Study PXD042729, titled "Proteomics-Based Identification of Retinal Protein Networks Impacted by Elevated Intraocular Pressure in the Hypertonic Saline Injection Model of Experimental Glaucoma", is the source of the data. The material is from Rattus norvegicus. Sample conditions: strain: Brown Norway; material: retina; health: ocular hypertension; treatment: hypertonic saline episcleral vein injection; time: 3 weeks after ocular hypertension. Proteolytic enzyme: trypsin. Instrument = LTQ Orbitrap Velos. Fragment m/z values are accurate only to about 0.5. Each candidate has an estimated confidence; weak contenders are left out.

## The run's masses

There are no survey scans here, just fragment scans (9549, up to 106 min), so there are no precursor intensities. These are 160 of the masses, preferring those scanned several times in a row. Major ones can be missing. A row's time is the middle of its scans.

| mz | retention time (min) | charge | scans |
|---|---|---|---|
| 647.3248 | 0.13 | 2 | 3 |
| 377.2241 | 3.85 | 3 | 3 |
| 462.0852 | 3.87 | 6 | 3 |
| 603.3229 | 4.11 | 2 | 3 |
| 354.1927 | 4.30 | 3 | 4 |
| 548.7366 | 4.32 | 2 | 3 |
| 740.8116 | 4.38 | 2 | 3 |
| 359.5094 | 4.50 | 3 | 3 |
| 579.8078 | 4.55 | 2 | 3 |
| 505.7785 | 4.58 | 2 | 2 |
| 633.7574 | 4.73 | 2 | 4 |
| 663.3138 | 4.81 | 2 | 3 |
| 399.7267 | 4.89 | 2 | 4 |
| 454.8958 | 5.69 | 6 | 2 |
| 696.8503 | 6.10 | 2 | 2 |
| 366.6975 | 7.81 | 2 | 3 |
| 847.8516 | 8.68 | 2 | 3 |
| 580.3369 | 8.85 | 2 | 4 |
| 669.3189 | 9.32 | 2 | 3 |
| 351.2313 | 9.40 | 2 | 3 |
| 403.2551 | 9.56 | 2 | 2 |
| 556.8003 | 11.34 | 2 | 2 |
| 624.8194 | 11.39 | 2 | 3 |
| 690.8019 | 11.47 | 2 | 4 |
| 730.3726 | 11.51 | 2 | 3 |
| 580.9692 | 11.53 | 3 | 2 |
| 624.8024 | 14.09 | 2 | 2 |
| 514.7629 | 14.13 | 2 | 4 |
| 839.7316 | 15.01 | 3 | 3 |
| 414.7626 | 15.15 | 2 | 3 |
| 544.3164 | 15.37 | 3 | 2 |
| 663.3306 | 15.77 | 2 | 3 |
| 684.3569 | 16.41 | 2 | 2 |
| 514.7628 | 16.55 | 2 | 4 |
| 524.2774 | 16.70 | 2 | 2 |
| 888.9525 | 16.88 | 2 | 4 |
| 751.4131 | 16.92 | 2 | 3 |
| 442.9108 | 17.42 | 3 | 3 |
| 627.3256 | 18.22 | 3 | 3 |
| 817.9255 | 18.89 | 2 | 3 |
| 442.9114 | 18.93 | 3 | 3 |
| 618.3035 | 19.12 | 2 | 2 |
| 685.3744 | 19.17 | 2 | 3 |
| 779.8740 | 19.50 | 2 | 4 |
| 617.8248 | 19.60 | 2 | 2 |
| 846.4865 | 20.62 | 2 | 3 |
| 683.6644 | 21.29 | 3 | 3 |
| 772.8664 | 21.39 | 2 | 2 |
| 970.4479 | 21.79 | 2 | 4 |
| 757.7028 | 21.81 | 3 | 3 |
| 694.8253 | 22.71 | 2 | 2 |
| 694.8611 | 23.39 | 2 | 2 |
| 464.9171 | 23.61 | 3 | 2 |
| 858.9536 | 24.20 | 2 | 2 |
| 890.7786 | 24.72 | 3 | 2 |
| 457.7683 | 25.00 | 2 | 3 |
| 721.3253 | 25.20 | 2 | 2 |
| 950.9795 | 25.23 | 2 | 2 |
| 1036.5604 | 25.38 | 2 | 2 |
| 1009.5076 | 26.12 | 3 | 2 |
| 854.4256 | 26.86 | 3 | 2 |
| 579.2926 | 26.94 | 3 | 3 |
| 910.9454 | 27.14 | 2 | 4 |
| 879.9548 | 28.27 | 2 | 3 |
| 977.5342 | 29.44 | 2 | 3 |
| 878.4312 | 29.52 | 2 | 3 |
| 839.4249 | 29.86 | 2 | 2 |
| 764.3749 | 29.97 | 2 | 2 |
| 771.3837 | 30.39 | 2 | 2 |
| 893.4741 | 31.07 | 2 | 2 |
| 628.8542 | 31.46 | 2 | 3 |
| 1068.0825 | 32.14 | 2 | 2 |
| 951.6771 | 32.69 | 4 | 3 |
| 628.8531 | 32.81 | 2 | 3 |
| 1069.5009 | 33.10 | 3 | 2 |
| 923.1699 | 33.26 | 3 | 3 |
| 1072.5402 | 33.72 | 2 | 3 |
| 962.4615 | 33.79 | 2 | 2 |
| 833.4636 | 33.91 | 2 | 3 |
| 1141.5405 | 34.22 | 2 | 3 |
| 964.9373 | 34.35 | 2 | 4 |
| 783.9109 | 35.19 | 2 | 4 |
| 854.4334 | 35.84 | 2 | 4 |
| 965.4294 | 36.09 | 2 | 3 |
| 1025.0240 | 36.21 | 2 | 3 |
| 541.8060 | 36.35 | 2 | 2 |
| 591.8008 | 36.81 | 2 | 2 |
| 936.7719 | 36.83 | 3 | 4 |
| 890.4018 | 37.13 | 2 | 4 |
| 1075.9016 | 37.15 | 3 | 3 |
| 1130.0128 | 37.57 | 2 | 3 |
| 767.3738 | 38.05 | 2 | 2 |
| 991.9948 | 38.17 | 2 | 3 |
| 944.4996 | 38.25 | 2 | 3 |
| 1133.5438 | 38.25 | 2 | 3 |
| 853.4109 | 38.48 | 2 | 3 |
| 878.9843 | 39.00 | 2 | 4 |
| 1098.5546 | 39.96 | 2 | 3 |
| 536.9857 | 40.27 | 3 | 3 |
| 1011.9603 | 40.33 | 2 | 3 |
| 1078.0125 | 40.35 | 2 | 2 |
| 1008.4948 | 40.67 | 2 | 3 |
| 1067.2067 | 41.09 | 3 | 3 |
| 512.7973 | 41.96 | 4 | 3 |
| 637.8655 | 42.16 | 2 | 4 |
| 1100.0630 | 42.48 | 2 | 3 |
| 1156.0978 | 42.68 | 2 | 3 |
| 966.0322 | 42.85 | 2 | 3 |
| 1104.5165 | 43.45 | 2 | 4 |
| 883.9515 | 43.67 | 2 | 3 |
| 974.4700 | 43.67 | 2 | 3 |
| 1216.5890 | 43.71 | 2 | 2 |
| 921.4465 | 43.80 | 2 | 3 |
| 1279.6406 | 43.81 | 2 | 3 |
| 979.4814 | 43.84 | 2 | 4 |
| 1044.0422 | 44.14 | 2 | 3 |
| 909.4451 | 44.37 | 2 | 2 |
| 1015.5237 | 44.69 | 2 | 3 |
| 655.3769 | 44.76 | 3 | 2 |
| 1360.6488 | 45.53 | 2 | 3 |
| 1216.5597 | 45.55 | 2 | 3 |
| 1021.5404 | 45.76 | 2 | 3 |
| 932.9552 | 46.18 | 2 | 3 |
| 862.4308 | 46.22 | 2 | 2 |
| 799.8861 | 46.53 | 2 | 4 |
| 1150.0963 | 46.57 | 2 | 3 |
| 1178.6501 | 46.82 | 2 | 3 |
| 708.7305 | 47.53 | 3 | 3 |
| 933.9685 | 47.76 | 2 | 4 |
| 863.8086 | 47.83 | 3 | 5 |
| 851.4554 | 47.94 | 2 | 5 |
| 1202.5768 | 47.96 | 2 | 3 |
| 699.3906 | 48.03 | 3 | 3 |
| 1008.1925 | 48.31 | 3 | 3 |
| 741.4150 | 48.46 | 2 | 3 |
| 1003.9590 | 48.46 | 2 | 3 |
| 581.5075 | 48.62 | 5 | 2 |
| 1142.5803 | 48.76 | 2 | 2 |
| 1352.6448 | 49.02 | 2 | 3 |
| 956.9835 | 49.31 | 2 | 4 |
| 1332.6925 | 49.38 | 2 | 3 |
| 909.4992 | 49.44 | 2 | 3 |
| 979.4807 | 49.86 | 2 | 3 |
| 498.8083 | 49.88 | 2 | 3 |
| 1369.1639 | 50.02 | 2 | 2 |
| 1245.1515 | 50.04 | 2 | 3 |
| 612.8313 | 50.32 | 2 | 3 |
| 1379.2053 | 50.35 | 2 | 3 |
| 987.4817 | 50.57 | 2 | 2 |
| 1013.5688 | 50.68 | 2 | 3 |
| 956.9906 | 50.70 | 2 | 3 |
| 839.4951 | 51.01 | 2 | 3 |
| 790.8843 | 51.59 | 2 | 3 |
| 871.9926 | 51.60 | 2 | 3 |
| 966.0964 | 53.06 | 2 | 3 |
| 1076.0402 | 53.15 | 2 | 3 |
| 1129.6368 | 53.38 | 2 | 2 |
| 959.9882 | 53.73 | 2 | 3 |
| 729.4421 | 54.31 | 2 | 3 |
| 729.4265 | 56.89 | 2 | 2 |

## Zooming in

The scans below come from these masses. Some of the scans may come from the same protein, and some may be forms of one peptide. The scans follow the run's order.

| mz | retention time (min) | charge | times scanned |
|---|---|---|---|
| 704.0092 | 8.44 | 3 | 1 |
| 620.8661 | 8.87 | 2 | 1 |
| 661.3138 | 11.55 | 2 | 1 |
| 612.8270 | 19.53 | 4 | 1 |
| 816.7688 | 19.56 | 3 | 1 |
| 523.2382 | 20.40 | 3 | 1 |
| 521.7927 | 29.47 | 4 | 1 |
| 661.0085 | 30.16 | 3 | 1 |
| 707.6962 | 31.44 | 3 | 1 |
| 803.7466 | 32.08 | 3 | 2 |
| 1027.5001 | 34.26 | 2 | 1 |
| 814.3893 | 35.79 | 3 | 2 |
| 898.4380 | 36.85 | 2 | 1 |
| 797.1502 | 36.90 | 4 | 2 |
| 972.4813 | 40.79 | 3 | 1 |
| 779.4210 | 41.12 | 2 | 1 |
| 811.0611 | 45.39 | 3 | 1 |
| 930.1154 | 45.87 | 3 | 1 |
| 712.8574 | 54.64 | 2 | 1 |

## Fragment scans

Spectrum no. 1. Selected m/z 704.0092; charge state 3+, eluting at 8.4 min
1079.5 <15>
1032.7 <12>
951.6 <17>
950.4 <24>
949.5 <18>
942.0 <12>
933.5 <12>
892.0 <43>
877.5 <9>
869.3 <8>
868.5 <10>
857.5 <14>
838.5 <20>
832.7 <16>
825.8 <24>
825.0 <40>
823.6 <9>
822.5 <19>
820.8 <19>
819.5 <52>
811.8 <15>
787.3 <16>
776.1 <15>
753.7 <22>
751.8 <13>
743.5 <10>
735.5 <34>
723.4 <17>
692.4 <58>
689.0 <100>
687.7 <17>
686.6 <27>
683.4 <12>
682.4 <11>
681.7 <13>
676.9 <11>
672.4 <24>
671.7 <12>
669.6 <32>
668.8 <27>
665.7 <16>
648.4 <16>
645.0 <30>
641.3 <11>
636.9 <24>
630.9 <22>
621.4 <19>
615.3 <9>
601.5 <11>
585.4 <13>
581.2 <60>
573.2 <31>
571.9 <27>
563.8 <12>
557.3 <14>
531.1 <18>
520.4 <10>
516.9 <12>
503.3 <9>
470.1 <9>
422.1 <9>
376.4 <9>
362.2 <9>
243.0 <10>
Fragment annotation:
y5	520.4
y6	648.4
y7	735.5
y8	822.5
y9	950.4
y11^2+	621.4
y16^2+	949.5
b4	470.1
b8	1032.7
b8^2+	516.9
b9^2+	581.2
b10^2+	645.0
y5-NH3	503.3
y8 iso1	823.6
y9 iso1	951.6
Rank 1: VLQERENYQQSSQSSQAK (confidence 99%)

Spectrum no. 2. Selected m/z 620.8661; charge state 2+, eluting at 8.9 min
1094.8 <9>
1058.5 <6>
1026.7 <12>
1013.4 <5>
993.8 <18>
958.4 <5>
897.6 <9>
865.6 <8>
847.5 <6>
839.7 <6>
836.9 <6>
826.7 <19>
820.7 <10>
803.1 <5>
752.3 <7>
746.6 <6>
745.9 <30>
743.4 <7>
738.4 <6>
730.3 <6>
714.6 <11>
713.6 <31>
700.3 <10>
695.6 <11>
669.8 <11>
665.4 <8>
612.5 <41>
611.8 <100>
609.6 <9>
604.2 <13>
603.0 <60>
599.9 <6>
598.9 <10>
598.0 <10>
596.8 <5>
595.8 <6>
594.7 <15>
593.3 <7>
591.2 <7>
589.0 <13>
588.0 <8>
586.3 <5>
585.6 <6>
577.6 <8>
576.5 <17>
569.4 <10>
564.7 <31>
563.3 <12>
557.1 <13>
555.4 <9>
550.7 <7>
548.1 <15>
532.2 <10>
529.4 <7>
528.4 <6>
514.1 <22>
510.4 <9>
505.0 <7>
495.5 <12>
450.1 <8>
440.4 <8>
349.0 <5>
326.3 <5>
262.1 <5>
Fragment annotation:
y5	576.5
y6	713.6
y7	826.7
y8	897.6
y9	1026.7
y9^2+	514.1
y10^2+	564.7
b5	528.4
b6	665.4
b8	865.6
b9	993.8
b10	1094.8
b10^2+	548.1
b3-H2O	326.3
b5-H2O	510.4
b8-H2O	847.5
prec-H2O^2+	611.8
y5 iso1	577.6
y6 iso1	714.6
Rank 1: ITEALHSIKTK (confidence 99%)

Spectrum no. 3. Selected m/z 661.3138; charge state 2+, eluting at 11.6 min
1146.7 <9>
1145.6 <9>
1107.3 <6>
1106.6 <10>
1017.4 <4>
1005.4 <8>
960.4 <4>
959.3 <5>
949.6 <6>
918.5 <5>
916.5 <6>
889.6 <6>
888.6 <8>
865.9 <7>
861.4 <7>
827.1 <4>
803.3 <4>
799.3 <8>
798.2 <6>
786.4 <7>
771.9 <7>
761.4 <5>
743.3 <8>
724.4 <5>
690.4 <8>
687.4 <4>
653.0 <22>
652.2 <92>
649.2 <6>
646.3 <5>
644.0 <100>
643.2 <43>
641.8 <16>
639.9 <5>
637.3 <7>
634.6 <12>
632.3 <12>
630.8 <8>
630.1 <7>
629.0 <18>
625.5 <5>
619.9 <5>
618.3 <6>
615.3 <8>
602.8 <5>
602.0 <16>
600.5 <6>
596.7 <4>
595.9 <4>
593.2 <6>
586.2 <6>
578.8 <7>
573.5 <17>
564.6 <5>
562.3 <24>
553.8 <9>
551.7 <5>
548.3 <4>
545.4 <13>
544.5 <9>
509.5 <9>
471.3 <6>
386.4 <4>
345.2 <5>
Fragment annotation:
y6	562.3
y7	690.4
y9	918.5
y10	1005.4
y11	1106.6
y11^2+	553.8
b6	632.3
b8	888.6
b11	1145.6
b11^2+	573.5
b12^2+	602.0
y4-H2O	345.2
y8-NH3	786.4
b6-NH3	615.3
b7-NH3	743.3
prec-H2O^2+	652.2
Rank 1: NTTSDLQKAGEGT (confidence 99%)

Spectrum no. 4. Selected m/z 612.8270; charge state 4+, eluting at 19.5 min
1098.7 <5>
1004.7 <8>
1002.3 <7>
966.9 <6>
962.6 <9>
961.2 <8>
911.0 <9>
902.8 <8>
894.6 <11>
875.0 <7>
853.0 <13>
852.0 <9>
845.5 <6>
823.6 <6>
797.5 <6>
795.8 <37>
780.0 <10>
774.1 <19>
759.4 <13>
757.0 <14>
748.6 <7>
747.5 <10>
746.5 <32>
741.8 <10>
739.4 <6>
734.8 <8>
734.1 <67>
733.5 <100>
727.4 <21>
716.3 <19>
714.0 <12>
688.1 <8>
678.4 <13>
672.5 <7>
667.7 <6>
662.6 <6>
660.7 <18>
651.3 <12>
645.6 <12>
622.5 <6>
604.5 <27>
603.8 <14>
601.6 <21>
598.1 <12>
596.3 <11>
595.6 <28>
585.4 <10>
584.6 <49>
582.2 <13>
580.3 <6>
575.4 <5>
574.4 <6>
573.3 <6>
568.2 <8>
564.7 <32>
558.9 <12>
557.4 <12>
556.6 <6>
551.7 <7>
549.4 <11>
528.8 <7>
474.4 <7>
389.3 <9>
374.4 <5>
Fragment annotation:
y6	645.6
y7	746.5
y12^2+	660.7
y15^3+	564.7
y17^2+	966.9
y20^3+	733.5
b12^2+	678.4
b13^2+	714.0
b14^2+	795.8
b15^2+	852.0
y5-NH3	557.4
y9-H2O	1004.7
y19^3+ or b19^3+	688.1
y7 iso1	747.5
Rank 1: IHHGAIEDKQPEAYLTAADLKK (confidence 99%)

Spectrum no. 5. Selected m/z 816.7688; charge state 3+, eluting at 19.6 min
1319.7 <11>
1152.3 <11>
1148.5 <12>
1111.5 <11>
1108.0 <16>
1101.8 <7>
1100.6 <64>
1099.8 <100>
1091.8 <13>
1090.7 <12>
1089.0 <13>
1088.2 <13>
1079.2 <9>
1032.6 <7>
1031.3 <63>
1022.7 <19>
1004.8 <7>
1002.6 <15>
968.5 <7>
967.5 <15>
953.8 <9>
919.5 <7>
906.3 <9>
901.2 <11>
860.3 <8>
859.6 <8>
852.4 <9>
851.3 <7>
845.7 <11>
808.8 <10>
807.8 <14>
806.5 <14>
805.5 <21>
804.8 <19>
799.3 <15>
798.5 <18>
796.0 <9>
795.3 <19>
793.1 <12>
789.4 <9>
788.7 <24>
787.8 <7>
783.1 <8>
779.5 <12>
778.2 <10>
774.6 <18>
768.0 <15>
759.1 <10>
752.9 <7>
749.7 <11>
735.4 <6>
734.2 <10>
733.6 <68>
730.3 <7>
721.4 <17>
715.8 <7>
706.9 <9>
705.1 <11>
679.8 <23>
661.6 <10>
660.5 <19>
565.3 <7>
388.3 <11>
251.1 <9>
Same neutral mass as scan 4, at another charge and at about the same time. Shared peaks include scan 4's b15^2+, y12^2+ and y20^3+.
Fragment annotation:
y8	859.6
y12	1319.7
y12^2+	660.5
y14^2+	788.7
y17^2+	967.5
y18^2+	1002.6
y20^2+	1099.8
y20^3+	733.6
b2	251.1
b10^2+	565.3
b14^2+	795.3
b15^2+	852.4
y20-H2O^2+	1090.7
b10-H2O	1111.5
b13-H2O^2+	705.1
a7	730.3
y3 or b3	388.3
y21^3+ or y14-H2O^2+	779.5
y19^2+ or b19^2+	1031.3
Rank 1: IHHGAIEDKQPEAYLTAADLKK (confidence 99%)

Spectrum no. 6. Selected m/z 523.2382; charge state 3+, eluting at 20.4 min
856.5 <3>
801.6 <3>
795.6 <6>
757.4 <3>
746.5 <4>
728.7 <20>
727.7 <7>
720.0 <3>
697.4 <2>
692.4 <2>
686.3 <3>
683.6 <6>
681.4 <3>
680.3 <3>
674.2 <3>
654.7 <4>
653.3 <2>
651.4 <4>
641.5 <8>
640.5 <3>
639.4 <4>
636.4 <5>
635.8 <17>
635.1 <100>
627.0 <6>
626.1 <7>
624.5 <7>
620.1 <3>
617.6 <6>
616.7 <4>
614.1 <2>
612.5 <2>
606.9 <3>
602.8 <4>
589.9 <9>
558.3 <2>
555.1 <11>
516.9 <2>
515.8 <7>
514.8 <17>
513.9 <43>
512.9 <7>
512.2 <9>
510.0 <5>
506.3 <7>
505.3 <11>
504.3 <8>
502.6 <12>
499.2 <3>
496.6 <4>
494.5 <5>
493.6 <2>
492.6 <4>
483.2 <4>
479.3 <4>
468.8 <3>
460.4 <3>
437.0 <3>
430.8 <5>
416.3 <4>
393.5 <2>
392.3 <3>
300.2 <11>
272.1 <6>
Fragment annotation:
y9^2+	555.1
y10^2+	635.1
b2	300.2
Rank 1: LWC(cam)TFHDQSM(ox)VK (confidence 90%)

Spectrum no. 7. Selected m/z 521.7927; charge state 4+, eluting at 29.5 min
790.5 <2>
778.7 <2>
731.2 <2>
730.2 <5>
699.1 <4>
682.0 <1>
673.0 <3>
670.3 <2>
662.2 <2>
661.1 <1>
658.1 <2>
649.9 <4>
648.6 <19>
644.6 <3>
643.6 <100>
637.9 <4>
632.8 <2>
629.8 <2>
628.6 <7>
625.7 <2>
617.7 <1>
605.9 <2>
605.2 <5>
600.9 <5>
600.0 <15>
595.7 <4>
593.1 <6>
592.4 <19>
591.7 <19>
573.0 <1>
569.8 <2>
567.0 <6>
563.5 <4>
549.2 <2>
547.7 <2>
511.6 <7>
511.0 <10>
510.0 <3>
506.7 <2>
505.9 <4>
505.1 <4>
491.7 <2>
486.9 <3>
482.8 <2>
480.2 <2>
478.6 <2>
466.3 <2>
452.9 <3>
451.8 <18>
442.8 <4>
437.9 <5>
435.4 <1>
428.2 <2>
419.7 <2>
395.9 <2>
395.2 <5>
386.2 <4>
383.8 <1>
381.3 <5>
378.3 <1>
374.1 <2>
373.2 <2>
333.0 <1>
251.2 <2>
Fragment annotation:
y10^2+	505.9
y11^2+	563.5
y12^2+	591.7
y13^2+	648.6
y14^2+	730.2
y18^3+	643.6
b8^2+	451.8
Rank 1: GVDRTPYLGDVAVVVNPGKK (confidence 90%)

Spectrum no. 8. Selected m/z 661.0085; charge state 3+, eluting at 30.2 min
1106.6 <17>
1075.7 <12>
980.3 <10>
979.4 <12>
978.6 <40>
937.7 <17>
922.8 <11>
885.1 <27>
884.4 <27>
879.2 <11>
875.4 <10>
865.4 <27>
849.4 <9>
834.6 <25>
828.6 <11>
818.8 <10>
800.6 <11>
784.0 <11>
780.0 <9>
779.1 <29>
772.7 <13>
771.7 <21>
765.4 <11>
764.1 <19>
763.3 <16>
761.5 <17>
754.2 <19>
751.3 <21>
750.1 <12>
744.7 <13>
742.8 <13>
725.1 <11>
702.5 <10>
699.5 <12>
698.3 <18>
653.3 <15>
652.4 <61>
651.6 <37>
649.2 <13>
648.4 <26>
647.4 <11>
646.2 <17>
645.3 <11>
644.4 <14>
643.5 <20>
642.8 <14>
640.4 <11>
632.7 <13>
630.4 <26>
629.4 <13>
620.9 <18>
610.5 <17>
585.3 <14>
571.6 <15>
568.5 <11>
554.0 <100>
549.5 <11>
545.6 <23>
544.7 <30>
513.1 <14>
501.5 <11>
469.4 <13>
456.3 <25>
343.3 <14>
Fragment annotation:
y4	456.3
y5	585.3
y6	698.3
y9	937.7
y10^2+	513.1
y12^2+	620.9
y16^2+	784.0
y17^2+	834.6
y18^2+	884.4
b9	828.6
b12^2+	571.6
b7-H2O	652.4
b7-H2O iso1	653.3
Rank 1: TLVTPASASESPAALEPDPK (confidence 99%)

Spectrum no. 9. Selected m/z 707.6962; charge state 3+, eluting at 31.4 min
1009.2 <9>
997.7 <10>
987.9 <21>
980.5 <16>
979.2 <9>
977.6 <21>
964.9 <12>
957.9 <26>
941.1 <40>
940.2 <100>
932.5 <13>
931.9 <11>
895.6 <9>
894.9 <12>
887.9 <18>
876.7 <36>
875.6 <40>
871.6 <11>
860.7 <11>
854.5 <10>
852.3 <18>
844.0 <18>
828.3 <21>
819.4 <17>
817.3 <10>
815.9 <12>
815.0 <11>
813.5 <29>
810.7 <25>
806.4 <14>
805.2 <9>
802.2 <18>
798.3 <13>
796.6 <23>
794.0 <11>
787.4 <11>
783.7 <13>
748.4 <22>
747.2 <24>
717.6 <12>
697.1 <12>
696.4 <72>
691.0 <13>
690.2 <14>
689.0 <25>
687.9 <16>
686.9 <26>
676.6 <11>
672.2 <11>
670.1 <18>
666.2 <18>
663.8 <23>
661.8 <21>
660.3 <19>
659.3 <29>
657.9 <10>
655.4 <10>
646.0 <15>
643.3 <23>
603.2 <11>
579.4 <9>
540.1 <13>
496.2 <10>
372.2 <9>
Fragment annotation:
y3	496.2
y13^2+	802.2
y14^2+	875.6
y15^2+	940.2
b3	372.2
b14^2+	813.5
b15^2+	894.9
y10^2+ or b16^3+	659.3
Rank 1: NKEFAVDIIKNTHDYWK (confidence 99%)

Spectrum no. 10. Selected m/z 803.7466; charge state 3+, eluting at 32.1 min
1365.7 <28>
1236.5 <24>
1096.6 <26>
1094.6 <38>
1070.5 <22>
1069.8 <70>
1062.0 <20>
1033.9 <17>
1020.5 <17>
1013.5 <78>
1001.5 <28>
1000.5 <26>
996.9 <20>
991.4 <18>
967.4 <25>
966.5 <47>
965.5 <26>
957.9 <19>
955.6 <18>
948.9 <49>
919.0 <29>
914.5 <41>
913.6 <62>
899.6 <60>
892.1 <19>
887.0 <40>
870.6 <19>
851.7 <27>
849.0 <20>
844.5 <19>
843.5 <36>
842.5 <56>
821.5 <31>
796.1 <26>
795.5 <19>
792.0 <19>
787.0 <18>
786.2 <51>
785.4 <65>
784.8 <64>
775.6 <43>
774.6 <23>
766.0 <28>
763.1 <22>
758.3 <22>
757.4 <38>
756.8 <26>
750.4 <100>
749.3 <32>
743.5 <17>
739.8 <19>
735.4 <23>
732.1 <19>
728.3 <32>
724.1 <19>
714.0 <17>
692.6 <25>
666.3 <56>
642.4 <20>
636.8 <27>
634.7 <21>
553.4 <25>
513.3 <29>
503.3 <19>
Fragment annotation:
y6	728.3
y7	785.4
y8	842.5
y9	913.6
y12^2+	634.7
b12^2+	692.6
b13^2+	749.3
b14^2+	784.8
b18^2+	948.9
b19^2+	1013.5
b20^2+	1069.8
b12-H2O	1365.7
b14-H2O^2+	775.6
y8 iso1	843.5
Rank 1: LPKNETDESQIQLAGGDVELPR (confidence 90%)

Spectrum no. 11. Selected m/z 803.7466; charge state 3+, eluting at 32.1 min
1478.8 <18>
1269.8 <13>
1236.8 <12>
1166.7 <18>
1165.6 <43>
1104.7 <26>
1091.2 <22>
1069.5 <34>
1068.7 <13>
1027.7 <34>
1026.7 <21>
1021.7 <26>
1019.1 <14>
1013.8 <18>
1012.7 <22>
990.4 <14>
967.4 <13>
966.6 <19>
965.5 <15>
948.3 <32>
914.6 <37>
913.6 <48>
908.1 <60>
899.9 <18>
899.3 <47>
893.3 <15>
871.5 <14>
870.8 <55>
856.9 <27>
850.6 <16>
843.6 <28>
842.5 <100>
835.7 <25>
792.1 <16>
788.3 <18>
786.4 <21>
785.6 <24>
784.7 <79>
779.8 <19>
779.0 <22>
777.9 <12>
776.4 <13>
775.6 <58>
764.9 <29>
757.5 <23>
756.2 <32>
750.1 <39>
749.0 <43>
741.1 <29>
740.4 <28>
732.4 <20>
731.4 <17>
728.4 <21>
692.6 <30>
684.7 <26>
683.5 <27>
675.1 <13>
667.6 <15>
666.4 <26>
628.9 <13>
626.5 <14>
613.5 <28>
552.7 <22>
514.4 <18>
Same precursor as scan 10 and at about the same time. Recurring here: that scan's b12^2+, b13^2+, b14^2+, b20^2+, y6, y8 and y9.
Fragment annotation:
y4	514.4
y5	613.5
y6	728.4
y8	842.5
y9	913.6
y10	1026.7
b6	683.5
b12^2+	692.6
b13^2+	749.0
b14^2+	784.7
b17^2+	899.3
b18^2+	948.3
b20^2+	1069.5
b6-NH3	666.4
b13-H2O	1478.8
b14-H2O^2+	775.6
b6-NH3 iso1	667.6
y8 iso1	843.6
Rank 1: LPKNETDESQIQLAGGDVELPR (confidence 99%)

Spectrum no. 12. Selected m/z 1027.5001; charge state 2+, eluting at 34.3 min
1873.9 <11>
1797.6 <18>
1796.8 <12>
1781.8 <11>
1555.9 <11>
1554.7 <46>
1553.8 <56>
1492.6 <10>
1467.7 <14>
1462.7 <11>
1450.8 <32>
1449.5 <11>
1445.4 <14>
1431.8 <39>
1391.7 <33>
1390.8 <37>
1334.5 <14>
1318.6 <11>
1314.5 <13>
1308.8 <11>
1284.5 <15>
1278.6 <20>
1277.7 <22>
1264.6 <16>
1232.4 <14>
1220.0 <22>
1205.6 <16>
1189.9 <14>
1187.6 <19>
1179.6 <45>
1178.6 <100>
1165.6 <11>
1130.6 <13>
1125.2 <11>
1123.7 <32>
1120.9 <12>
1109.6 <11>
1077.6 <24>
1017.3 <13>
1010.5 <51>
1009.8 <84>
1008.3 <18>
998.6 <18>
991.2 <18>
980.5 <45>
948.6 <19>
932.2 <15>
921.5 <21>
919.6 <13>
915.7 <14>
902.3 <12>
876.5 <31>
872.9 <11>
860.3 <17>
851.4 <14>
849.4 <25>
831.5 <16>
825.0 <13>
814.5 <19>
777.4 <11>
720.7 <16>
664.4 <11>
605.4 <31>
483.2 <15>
Fragment annotation:
y7	605.4
y9	849.4
y10	948.6
y11	1077.6
y12	1178.6
y13	1277.7
y14	1390.8
y15	1553.8
y18	1796.8
b6	664.4
b7	777.4
b8	876.5
b11	1205.6
b5-H2O	483.2
b11-H2O	1187.6
b13-H2O	1431.8
y12 iso1	1179.6
y13 iso1	1278.6
y14 iso1	1391.7
y15 iso1	1554.7
Rank 1: EKGADYLVTEVEN(deam)GGSLGSK (confidence 98%)

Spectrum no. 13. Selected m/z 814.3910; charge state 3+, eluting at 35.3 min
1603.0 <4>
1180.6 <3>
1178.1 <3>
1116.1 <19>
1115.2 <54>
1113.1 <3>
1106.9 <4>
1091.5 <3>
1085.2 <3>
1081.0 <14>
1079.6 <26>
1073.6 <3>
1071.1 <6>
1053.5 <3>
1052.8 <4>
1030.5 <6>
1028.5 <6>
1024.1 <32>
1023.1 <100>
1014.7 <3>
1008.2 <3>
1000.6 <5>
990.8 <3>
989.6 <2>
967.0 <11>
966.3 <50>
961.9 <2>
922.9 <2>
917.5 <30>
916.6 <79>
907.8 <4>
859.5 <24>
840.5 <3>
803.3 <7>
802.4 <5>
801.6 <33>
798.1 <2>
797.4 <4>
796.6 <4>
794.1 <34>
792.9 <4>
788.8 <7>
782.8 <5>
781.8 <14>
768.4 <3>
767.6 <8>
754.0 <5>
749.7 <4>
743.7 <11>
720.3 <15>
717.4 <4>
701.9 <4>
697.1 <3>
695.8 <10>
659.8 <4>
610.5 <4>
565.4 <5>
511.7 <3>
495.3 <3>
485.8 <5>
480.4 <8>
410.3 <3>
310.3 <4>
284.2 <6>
Fragment annotation:
y8^2+	485.8
y11^2+	659.8
y12^2+	695.8
y14^2+	801.6
y16^2+	916.6
y17^2+	966.3
y18^2+	1023.1
y19^2+	1079.6
y19^3+	720.3
y20^2+	1115.2
y21^3+	781.8
b3	284.2
b6	610.5
b8	840.5
y20^3+ or y13-H2O^2+	743.7
Rank 1: VIAINVDDPDAANYHDISDVER (confidence 90%)

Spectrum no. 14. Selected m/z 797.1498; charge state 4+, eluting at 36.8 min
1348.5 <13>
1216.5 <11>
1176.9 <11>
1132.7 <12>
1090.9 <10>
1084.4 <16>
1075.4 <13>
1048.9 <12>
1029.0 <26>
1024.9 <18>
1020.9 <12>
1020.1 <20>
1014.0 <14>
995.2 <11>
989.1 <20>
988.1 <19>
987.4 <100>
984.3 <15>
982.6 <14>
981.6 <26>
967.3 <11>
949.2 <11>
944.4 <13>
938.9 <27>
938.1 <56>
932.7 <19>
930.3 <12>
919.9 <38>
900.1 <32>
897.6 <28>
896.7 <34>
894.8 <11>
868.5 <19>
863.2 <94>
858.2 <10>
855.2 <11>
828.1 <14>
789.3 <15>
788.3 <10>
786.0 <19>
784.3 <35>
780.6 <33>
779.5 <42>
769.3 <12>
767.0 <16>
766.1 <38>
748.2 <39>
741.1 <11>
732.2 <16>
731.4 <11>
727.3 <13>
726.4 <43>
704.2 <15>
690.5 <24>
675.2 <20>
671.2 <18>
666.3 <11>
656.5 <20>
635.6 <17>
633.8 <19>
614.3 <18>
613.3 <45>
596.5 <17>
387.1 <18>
Fragment annotation:
y11^2+	690.5
y12^2+	748.2
y14^2+	863.2
y15^2+	919.9
y15^3+	613.3
y16^2+	984.3
y16^3+	656.5
y17^2+	1048.9
y18^2+	1084.4
y19^3+	766.1
y20^2+	1176.9
y24^3+	944.4
y26^3+	1020.1
b12	1348.5
b13^2+	731.4
b21^2+	1216.5
Rank 1: KLNFNSEGEAEELMVDNWRPAQPLKNR (confidence 99%)

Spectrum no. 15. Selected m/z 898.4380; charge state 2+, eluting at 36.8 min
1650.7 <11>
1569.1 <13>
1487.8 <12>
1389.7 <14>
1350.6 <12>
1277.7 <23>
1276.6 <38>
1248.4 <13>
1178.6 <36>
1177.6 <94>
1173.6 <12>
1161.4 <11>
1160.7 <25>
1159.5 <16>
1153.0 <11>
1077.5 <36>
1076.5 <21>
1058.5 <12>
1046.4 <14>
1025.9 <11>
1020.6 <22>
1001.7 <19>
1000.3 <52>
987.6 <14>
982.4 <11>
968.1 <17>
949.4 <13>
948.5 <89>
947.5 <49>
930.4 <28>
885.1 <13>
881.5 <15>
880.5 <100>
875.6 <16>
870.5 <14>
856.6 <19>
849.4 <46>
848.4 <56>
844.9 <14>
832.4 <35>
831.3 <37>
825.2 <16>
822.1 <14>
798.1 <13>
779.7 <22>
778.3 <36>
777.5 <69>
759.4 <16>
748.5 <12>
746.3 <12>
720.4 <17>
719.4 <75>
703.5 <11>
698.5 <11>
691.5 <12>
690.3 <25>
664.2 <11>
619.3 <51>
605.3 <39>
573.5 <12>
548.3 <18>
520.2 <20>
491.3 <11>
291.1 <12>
Fragment annotation:
y3	291.1
y5	491.3
y6	548.3
y7	605.3
y8	719.4
y9	848.4
y10	947.5
y11	1076.5
y12	1177.6
y13	1276.6
y14	1389.7
b5	520.2
b6	619.3
b9	948.5
b10	1077.5
y11-H2O	1058.5
y12-H2O	1159.5
b8-H2O	831.3
b11-H2O	1173.6
b15-H2O	1487.8
b9-H2O or y10-NH3	930.4
b9 iso1	949.4
y12 iso1	1178.6
y13 iso1	1277.7
Rank 1: GADYLVTEVENGGSLGSK (confidence 99%)

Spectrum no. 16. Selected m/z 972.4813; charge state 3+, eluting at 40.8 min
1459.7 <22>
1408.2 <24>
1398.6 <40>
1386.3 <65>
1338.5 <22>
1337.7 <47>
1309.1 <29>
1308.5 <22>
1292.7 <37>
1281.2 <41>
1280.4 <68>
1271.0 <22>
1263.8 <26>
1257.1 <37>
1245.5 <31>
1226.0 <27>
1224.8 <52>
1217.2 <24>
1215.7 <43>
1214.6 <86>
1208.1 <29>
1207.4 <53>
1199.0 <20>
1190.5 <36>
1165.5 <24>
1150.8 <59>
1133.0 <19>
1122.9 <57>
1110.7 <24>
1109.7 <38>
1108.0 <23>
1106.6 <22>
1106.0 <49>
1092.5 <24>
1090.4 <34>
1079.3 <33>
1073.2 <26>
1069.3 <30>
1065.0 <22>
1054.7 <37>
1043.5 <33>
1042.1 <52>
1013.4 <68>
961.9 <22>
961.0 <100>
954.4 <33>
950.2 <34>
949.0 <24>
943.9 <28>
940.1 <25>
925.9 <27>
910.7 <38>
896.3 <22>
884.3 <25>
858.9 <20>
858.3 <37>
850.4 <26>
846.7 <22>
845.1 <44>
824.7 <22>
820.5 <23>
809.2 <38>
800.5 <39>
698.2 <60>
Fragment annotation:
y9	1109.7
y10	1224.8
y16^2+	949.0
y17^2+	1013.4
y18^2+	1042.1
y19^2+	1106.6
y21^2+	1207.4
y23^2+	1337.7
b10	1090.4
b15^2+	846.7
b17^2+	961.0
b22^2+	1280.4
y9-NH3	1092.5
y9 iso1	1110.7
y10 iso1	1226.0
Rank 1: KLNFNSEGEAEELMVDNWRPAQPLK (confidence 99%)

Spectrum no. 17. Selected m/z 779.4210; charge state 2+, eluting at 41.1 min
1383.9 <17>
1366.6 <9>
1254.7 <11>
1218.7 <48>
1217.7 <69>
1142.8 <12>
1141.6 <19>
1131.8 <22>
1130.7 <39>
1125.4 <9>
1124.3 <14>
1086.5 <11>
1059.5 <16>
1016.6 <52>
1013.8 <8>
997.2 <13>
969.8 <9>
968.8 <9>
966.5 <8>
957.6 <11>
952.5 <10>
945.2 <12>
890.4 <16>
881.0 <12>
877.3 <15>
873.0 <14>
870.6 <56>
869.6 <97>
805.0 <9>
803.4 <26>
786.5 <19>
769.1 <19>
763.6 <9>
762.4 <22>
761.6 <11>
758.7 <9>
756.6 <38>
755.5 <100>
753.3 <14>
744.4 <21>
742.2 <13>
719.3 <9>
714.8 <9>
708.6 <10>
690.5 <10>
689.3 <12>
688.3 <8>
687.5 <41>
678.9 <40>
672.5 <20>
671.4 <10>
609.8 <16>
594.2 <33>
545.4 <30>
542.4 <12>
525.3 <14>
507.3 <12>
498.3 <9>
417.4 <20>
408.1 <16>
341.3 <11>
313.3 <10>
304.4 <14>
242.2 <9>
Fragment annotation:
y2	304.4
y3	417.4
y4	545.4
y6	755.5
y7	869.6
y8	1016.6
y9	1130.7
y10	1217.7
y12^2+	687.5
b3	242.2
b4	341.3
b6	542.4
b7	689.3
b8	803.4
b11	1141.6
b12	1254.7
b13	1383.9
b6-NH3	525.3
b7-H2O	671.4
b8-NH3	786.5
a4	313.3
y6 iso1	756.6
y7 iso1	870.6
y9 iso1	1131.8
y10 iso1	1218.7
Rank 1: AIGVSNFNPLQIER (confidence 99%)

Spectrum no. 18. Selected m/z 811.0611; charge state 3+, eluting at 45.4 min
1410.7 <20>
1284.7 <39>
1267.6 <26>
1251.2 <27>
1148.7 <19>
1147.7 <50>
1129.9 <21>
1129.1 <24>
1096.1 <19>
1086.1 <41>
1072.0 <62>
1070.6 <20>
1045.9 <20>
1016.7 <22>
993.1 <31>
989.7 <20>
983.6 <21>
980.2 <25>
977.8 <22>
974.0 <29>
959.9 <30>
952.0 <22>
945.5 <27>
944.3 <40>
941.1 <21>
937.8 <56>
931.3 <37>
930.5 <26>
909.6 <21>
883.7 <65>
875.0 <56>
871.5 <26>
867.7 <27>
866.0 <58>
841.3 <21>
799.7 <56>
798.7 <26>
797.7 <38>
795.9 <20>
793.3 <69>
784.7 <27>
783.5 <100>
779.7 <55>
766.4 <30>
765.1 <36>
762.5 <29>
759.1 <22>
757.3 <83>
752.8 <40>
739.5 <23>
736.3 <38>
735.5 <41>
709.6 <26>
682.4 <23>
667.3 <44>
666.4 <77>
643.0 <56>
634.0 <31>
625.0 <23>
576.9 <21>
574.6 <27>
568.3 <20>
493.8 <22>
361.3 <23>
Fragment annotation:
y5	666.4
y6	779.7
y8	937.8
y10	1147.7
y10^2+	574.6
b11	1284.7
b11^2+	643.0
b14^2+	783.5
b16^2+	883.7
b20^2+	1129.1
b10-H2O^2+	576.9
b11-H2O^2+	634.0
b18-H2O^2+	983.6
y6-NH3 or y20^3+	762.5
y5 iso1	667.3
y10 iso1	1148.7
Rank 1: M(ox)YQKGQETSTNPIASIFAWSR (confidence 90%)

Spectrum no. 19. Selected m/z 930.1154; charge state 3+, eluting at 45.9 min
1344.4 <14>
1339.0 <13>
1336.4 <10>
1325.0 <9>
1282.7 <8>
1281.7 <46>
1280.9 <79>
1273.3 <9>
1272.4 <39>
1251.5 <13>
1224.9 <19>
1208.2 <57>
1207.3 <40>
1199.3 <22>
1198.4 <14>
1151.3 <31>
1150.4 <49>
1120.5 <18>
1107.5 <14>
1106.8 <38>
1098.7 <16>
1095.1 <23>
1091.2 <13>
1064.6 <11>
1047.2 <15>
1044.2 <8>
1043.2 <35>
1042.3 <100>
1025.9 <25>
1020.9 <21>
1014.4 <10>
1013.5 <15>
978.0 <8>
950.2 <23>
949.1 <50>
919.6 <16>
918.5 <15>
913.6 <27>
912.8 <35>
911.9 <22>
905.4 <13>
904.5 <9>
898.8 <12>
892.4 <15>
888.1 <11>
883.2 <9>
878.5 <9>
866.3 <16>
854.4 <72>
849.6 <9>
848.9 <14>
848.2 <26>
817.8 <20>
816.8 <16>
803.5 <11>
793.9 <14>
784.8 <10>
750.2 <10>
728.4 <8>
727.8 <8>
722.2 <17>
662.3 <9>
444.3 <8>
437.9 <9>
Fragment annotation:
y12^2+	727.8
y13^2+	784.8
y14^2+	848.9
y16^2+	949.1
y17^2+	1013.5
y18^2+	1042.3
y19^2+	1106.8
y20^2+	1150.4
y21^2+	1207.3
y22^2+	1280.9
y22^3+	854.4
y23^3+	892.4
b16-H2O^2+	888.1
Rank 1: LNFNSEGEAEELMVDNWRPAQPLK via the M+1 peak (confidence 40%) or LN(deam)FNSEGEAEELMVDNWRPAQPLK (confidence 25%) or LNFN(deam)SEGEAEELMVDNWRPAQPLK (confidence 25%)

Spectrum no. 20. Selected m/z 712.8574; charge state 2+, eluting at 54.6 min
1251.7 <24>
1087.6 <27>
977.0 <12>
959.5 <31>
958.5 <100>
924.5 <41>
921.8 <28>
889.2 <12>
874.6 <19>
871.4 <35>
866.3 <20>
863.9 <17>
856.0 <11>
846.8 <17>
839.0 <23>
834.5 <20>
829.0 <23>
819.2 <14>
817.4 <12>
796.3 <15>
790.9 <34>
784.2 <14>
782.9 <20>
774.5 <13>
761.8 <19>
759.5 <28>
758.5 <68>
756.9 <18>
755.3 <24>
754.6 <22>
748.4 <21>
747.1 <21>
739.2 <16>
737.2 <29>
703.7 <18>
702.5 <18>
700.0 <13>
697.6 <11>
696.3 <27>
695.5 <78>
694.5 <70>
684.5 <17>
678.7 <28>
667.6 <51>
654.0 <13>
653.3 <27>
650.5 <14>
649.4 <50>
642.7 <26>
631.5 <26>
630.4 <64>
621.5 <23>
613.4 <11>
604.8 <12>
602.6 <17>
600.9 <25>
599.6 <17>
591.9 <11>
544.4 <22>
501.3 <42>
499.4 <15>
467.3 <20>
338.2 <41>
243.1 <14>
Fragment annotation:
y3	501.3
y4	630.4
y5	758.5
y6	871.4
y7	958.5
y8^2+	544.4
y9^2+	600.9
b4	467.3
b8	924.5
b6-H2O	649.4
y2 or b3	338.2
y8 or b9	1087.6
y4 iso1	631.5
b6-H2O iso1	650.5
y5 iso1	759.5
y7 iso1	959.5
Rank 1: (pyro)-QILESLQEYYR (confidence 99%)

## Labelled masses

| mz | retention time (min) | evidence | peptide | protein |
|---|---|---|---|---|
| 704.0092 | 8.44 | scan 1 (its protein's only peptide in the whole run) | VLQERENYQQSSQSSQAK | Bbs7 (rests on one peptide) |
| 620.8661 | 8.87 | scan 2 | ITEALHSIKTK | Ca2 |
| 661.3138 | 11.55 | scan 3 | NTTSDLQKAGEGT | Hdgfl3 |
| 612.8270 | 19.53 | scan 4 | IHHGAIEDKQPEAYLTAADLKK | Impg1 |
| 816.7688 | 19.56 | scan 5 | IHHGAIEDKQPEAYLTAADLKK | Impg1 |
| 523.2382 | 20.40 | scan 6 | LWC(cam)TFHDQSM(ox)VK | Akr1b1 |
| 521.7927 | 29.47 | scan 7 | GVDRTPYLGDVAVVVNPGKK | Dpysl5 |
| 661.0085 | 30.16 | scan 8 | TLVTPASASESPAALEPDPK | Reep6 |
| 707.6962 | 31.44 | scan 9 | NKEFAVDIIKNTHDYWK | Ppa1 |
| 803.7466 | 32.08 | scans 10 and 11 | LPKNETDESQIQLAGGDVELPR | Cplx3 |
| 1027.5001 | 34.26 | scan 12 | EKGADYLVTEVEN(deam)GGSLGSK | Pkm |
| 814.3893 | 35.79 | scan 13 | VIAINVDDPDAANYHDISDVER | Ppa1 |
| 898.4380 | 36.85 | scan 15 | GADYLVTEVENGGSLGSK | Pkm |
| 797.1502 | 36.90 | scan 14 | KLNFNSEGEAEELMVDNWRPAQPLKNR | Ca2 |
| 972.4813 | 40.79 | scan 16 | KLNFNSEGEAEELMVDNWRPAQPLK | Ca2 |
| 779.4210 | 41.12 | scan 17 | AIGVSNFNPLQIER | Akr1b1 |
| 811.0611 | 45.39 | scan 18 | M(ox)YQKGQETSTNPIASIFAWSR | Idh1 |
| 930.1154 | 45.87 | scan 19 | LNFNSEGEAEELMVDNWRPAQPLK via the M+1 peak (modification uncertain) | Ca2 |
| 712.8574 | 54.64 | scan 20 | (pyro)-QILESLQEYYR | Impg1 |

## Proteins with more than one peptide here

- Scans 2, 14, 16 and 19: 4 peptides of Carbonic anhydrase 2 (Ca2, P27139). These scans cover residues 159-169 and 227-253 of its 260 residues.
- Scans 4, 5 and 20: 2 peptides of Interphotoreceptor matrix proteoglycan 1 (Impg1, Q9ET62). These scans cover residues 87-97 and 341-362 of its 798 residues.
- Scans 6 and 17: 2 peptides of Aldo-keto reductase family 1 member B1 (Akr1b1, P07943). These scans cover residues 79-90 and 156-169 of its 316 residues.
- Scans 9 and 13: 2 peptides of inorganic diphosphatase (Ppa1, Q499R7). These scans cover residues 198-219 and 254-270 of its 331 residues.
- Scans 12 and 15: 2 peptides of Pyruvate kinase PKM (Pkm, P11980). These scans cover residues 187-206 of its 531 residues.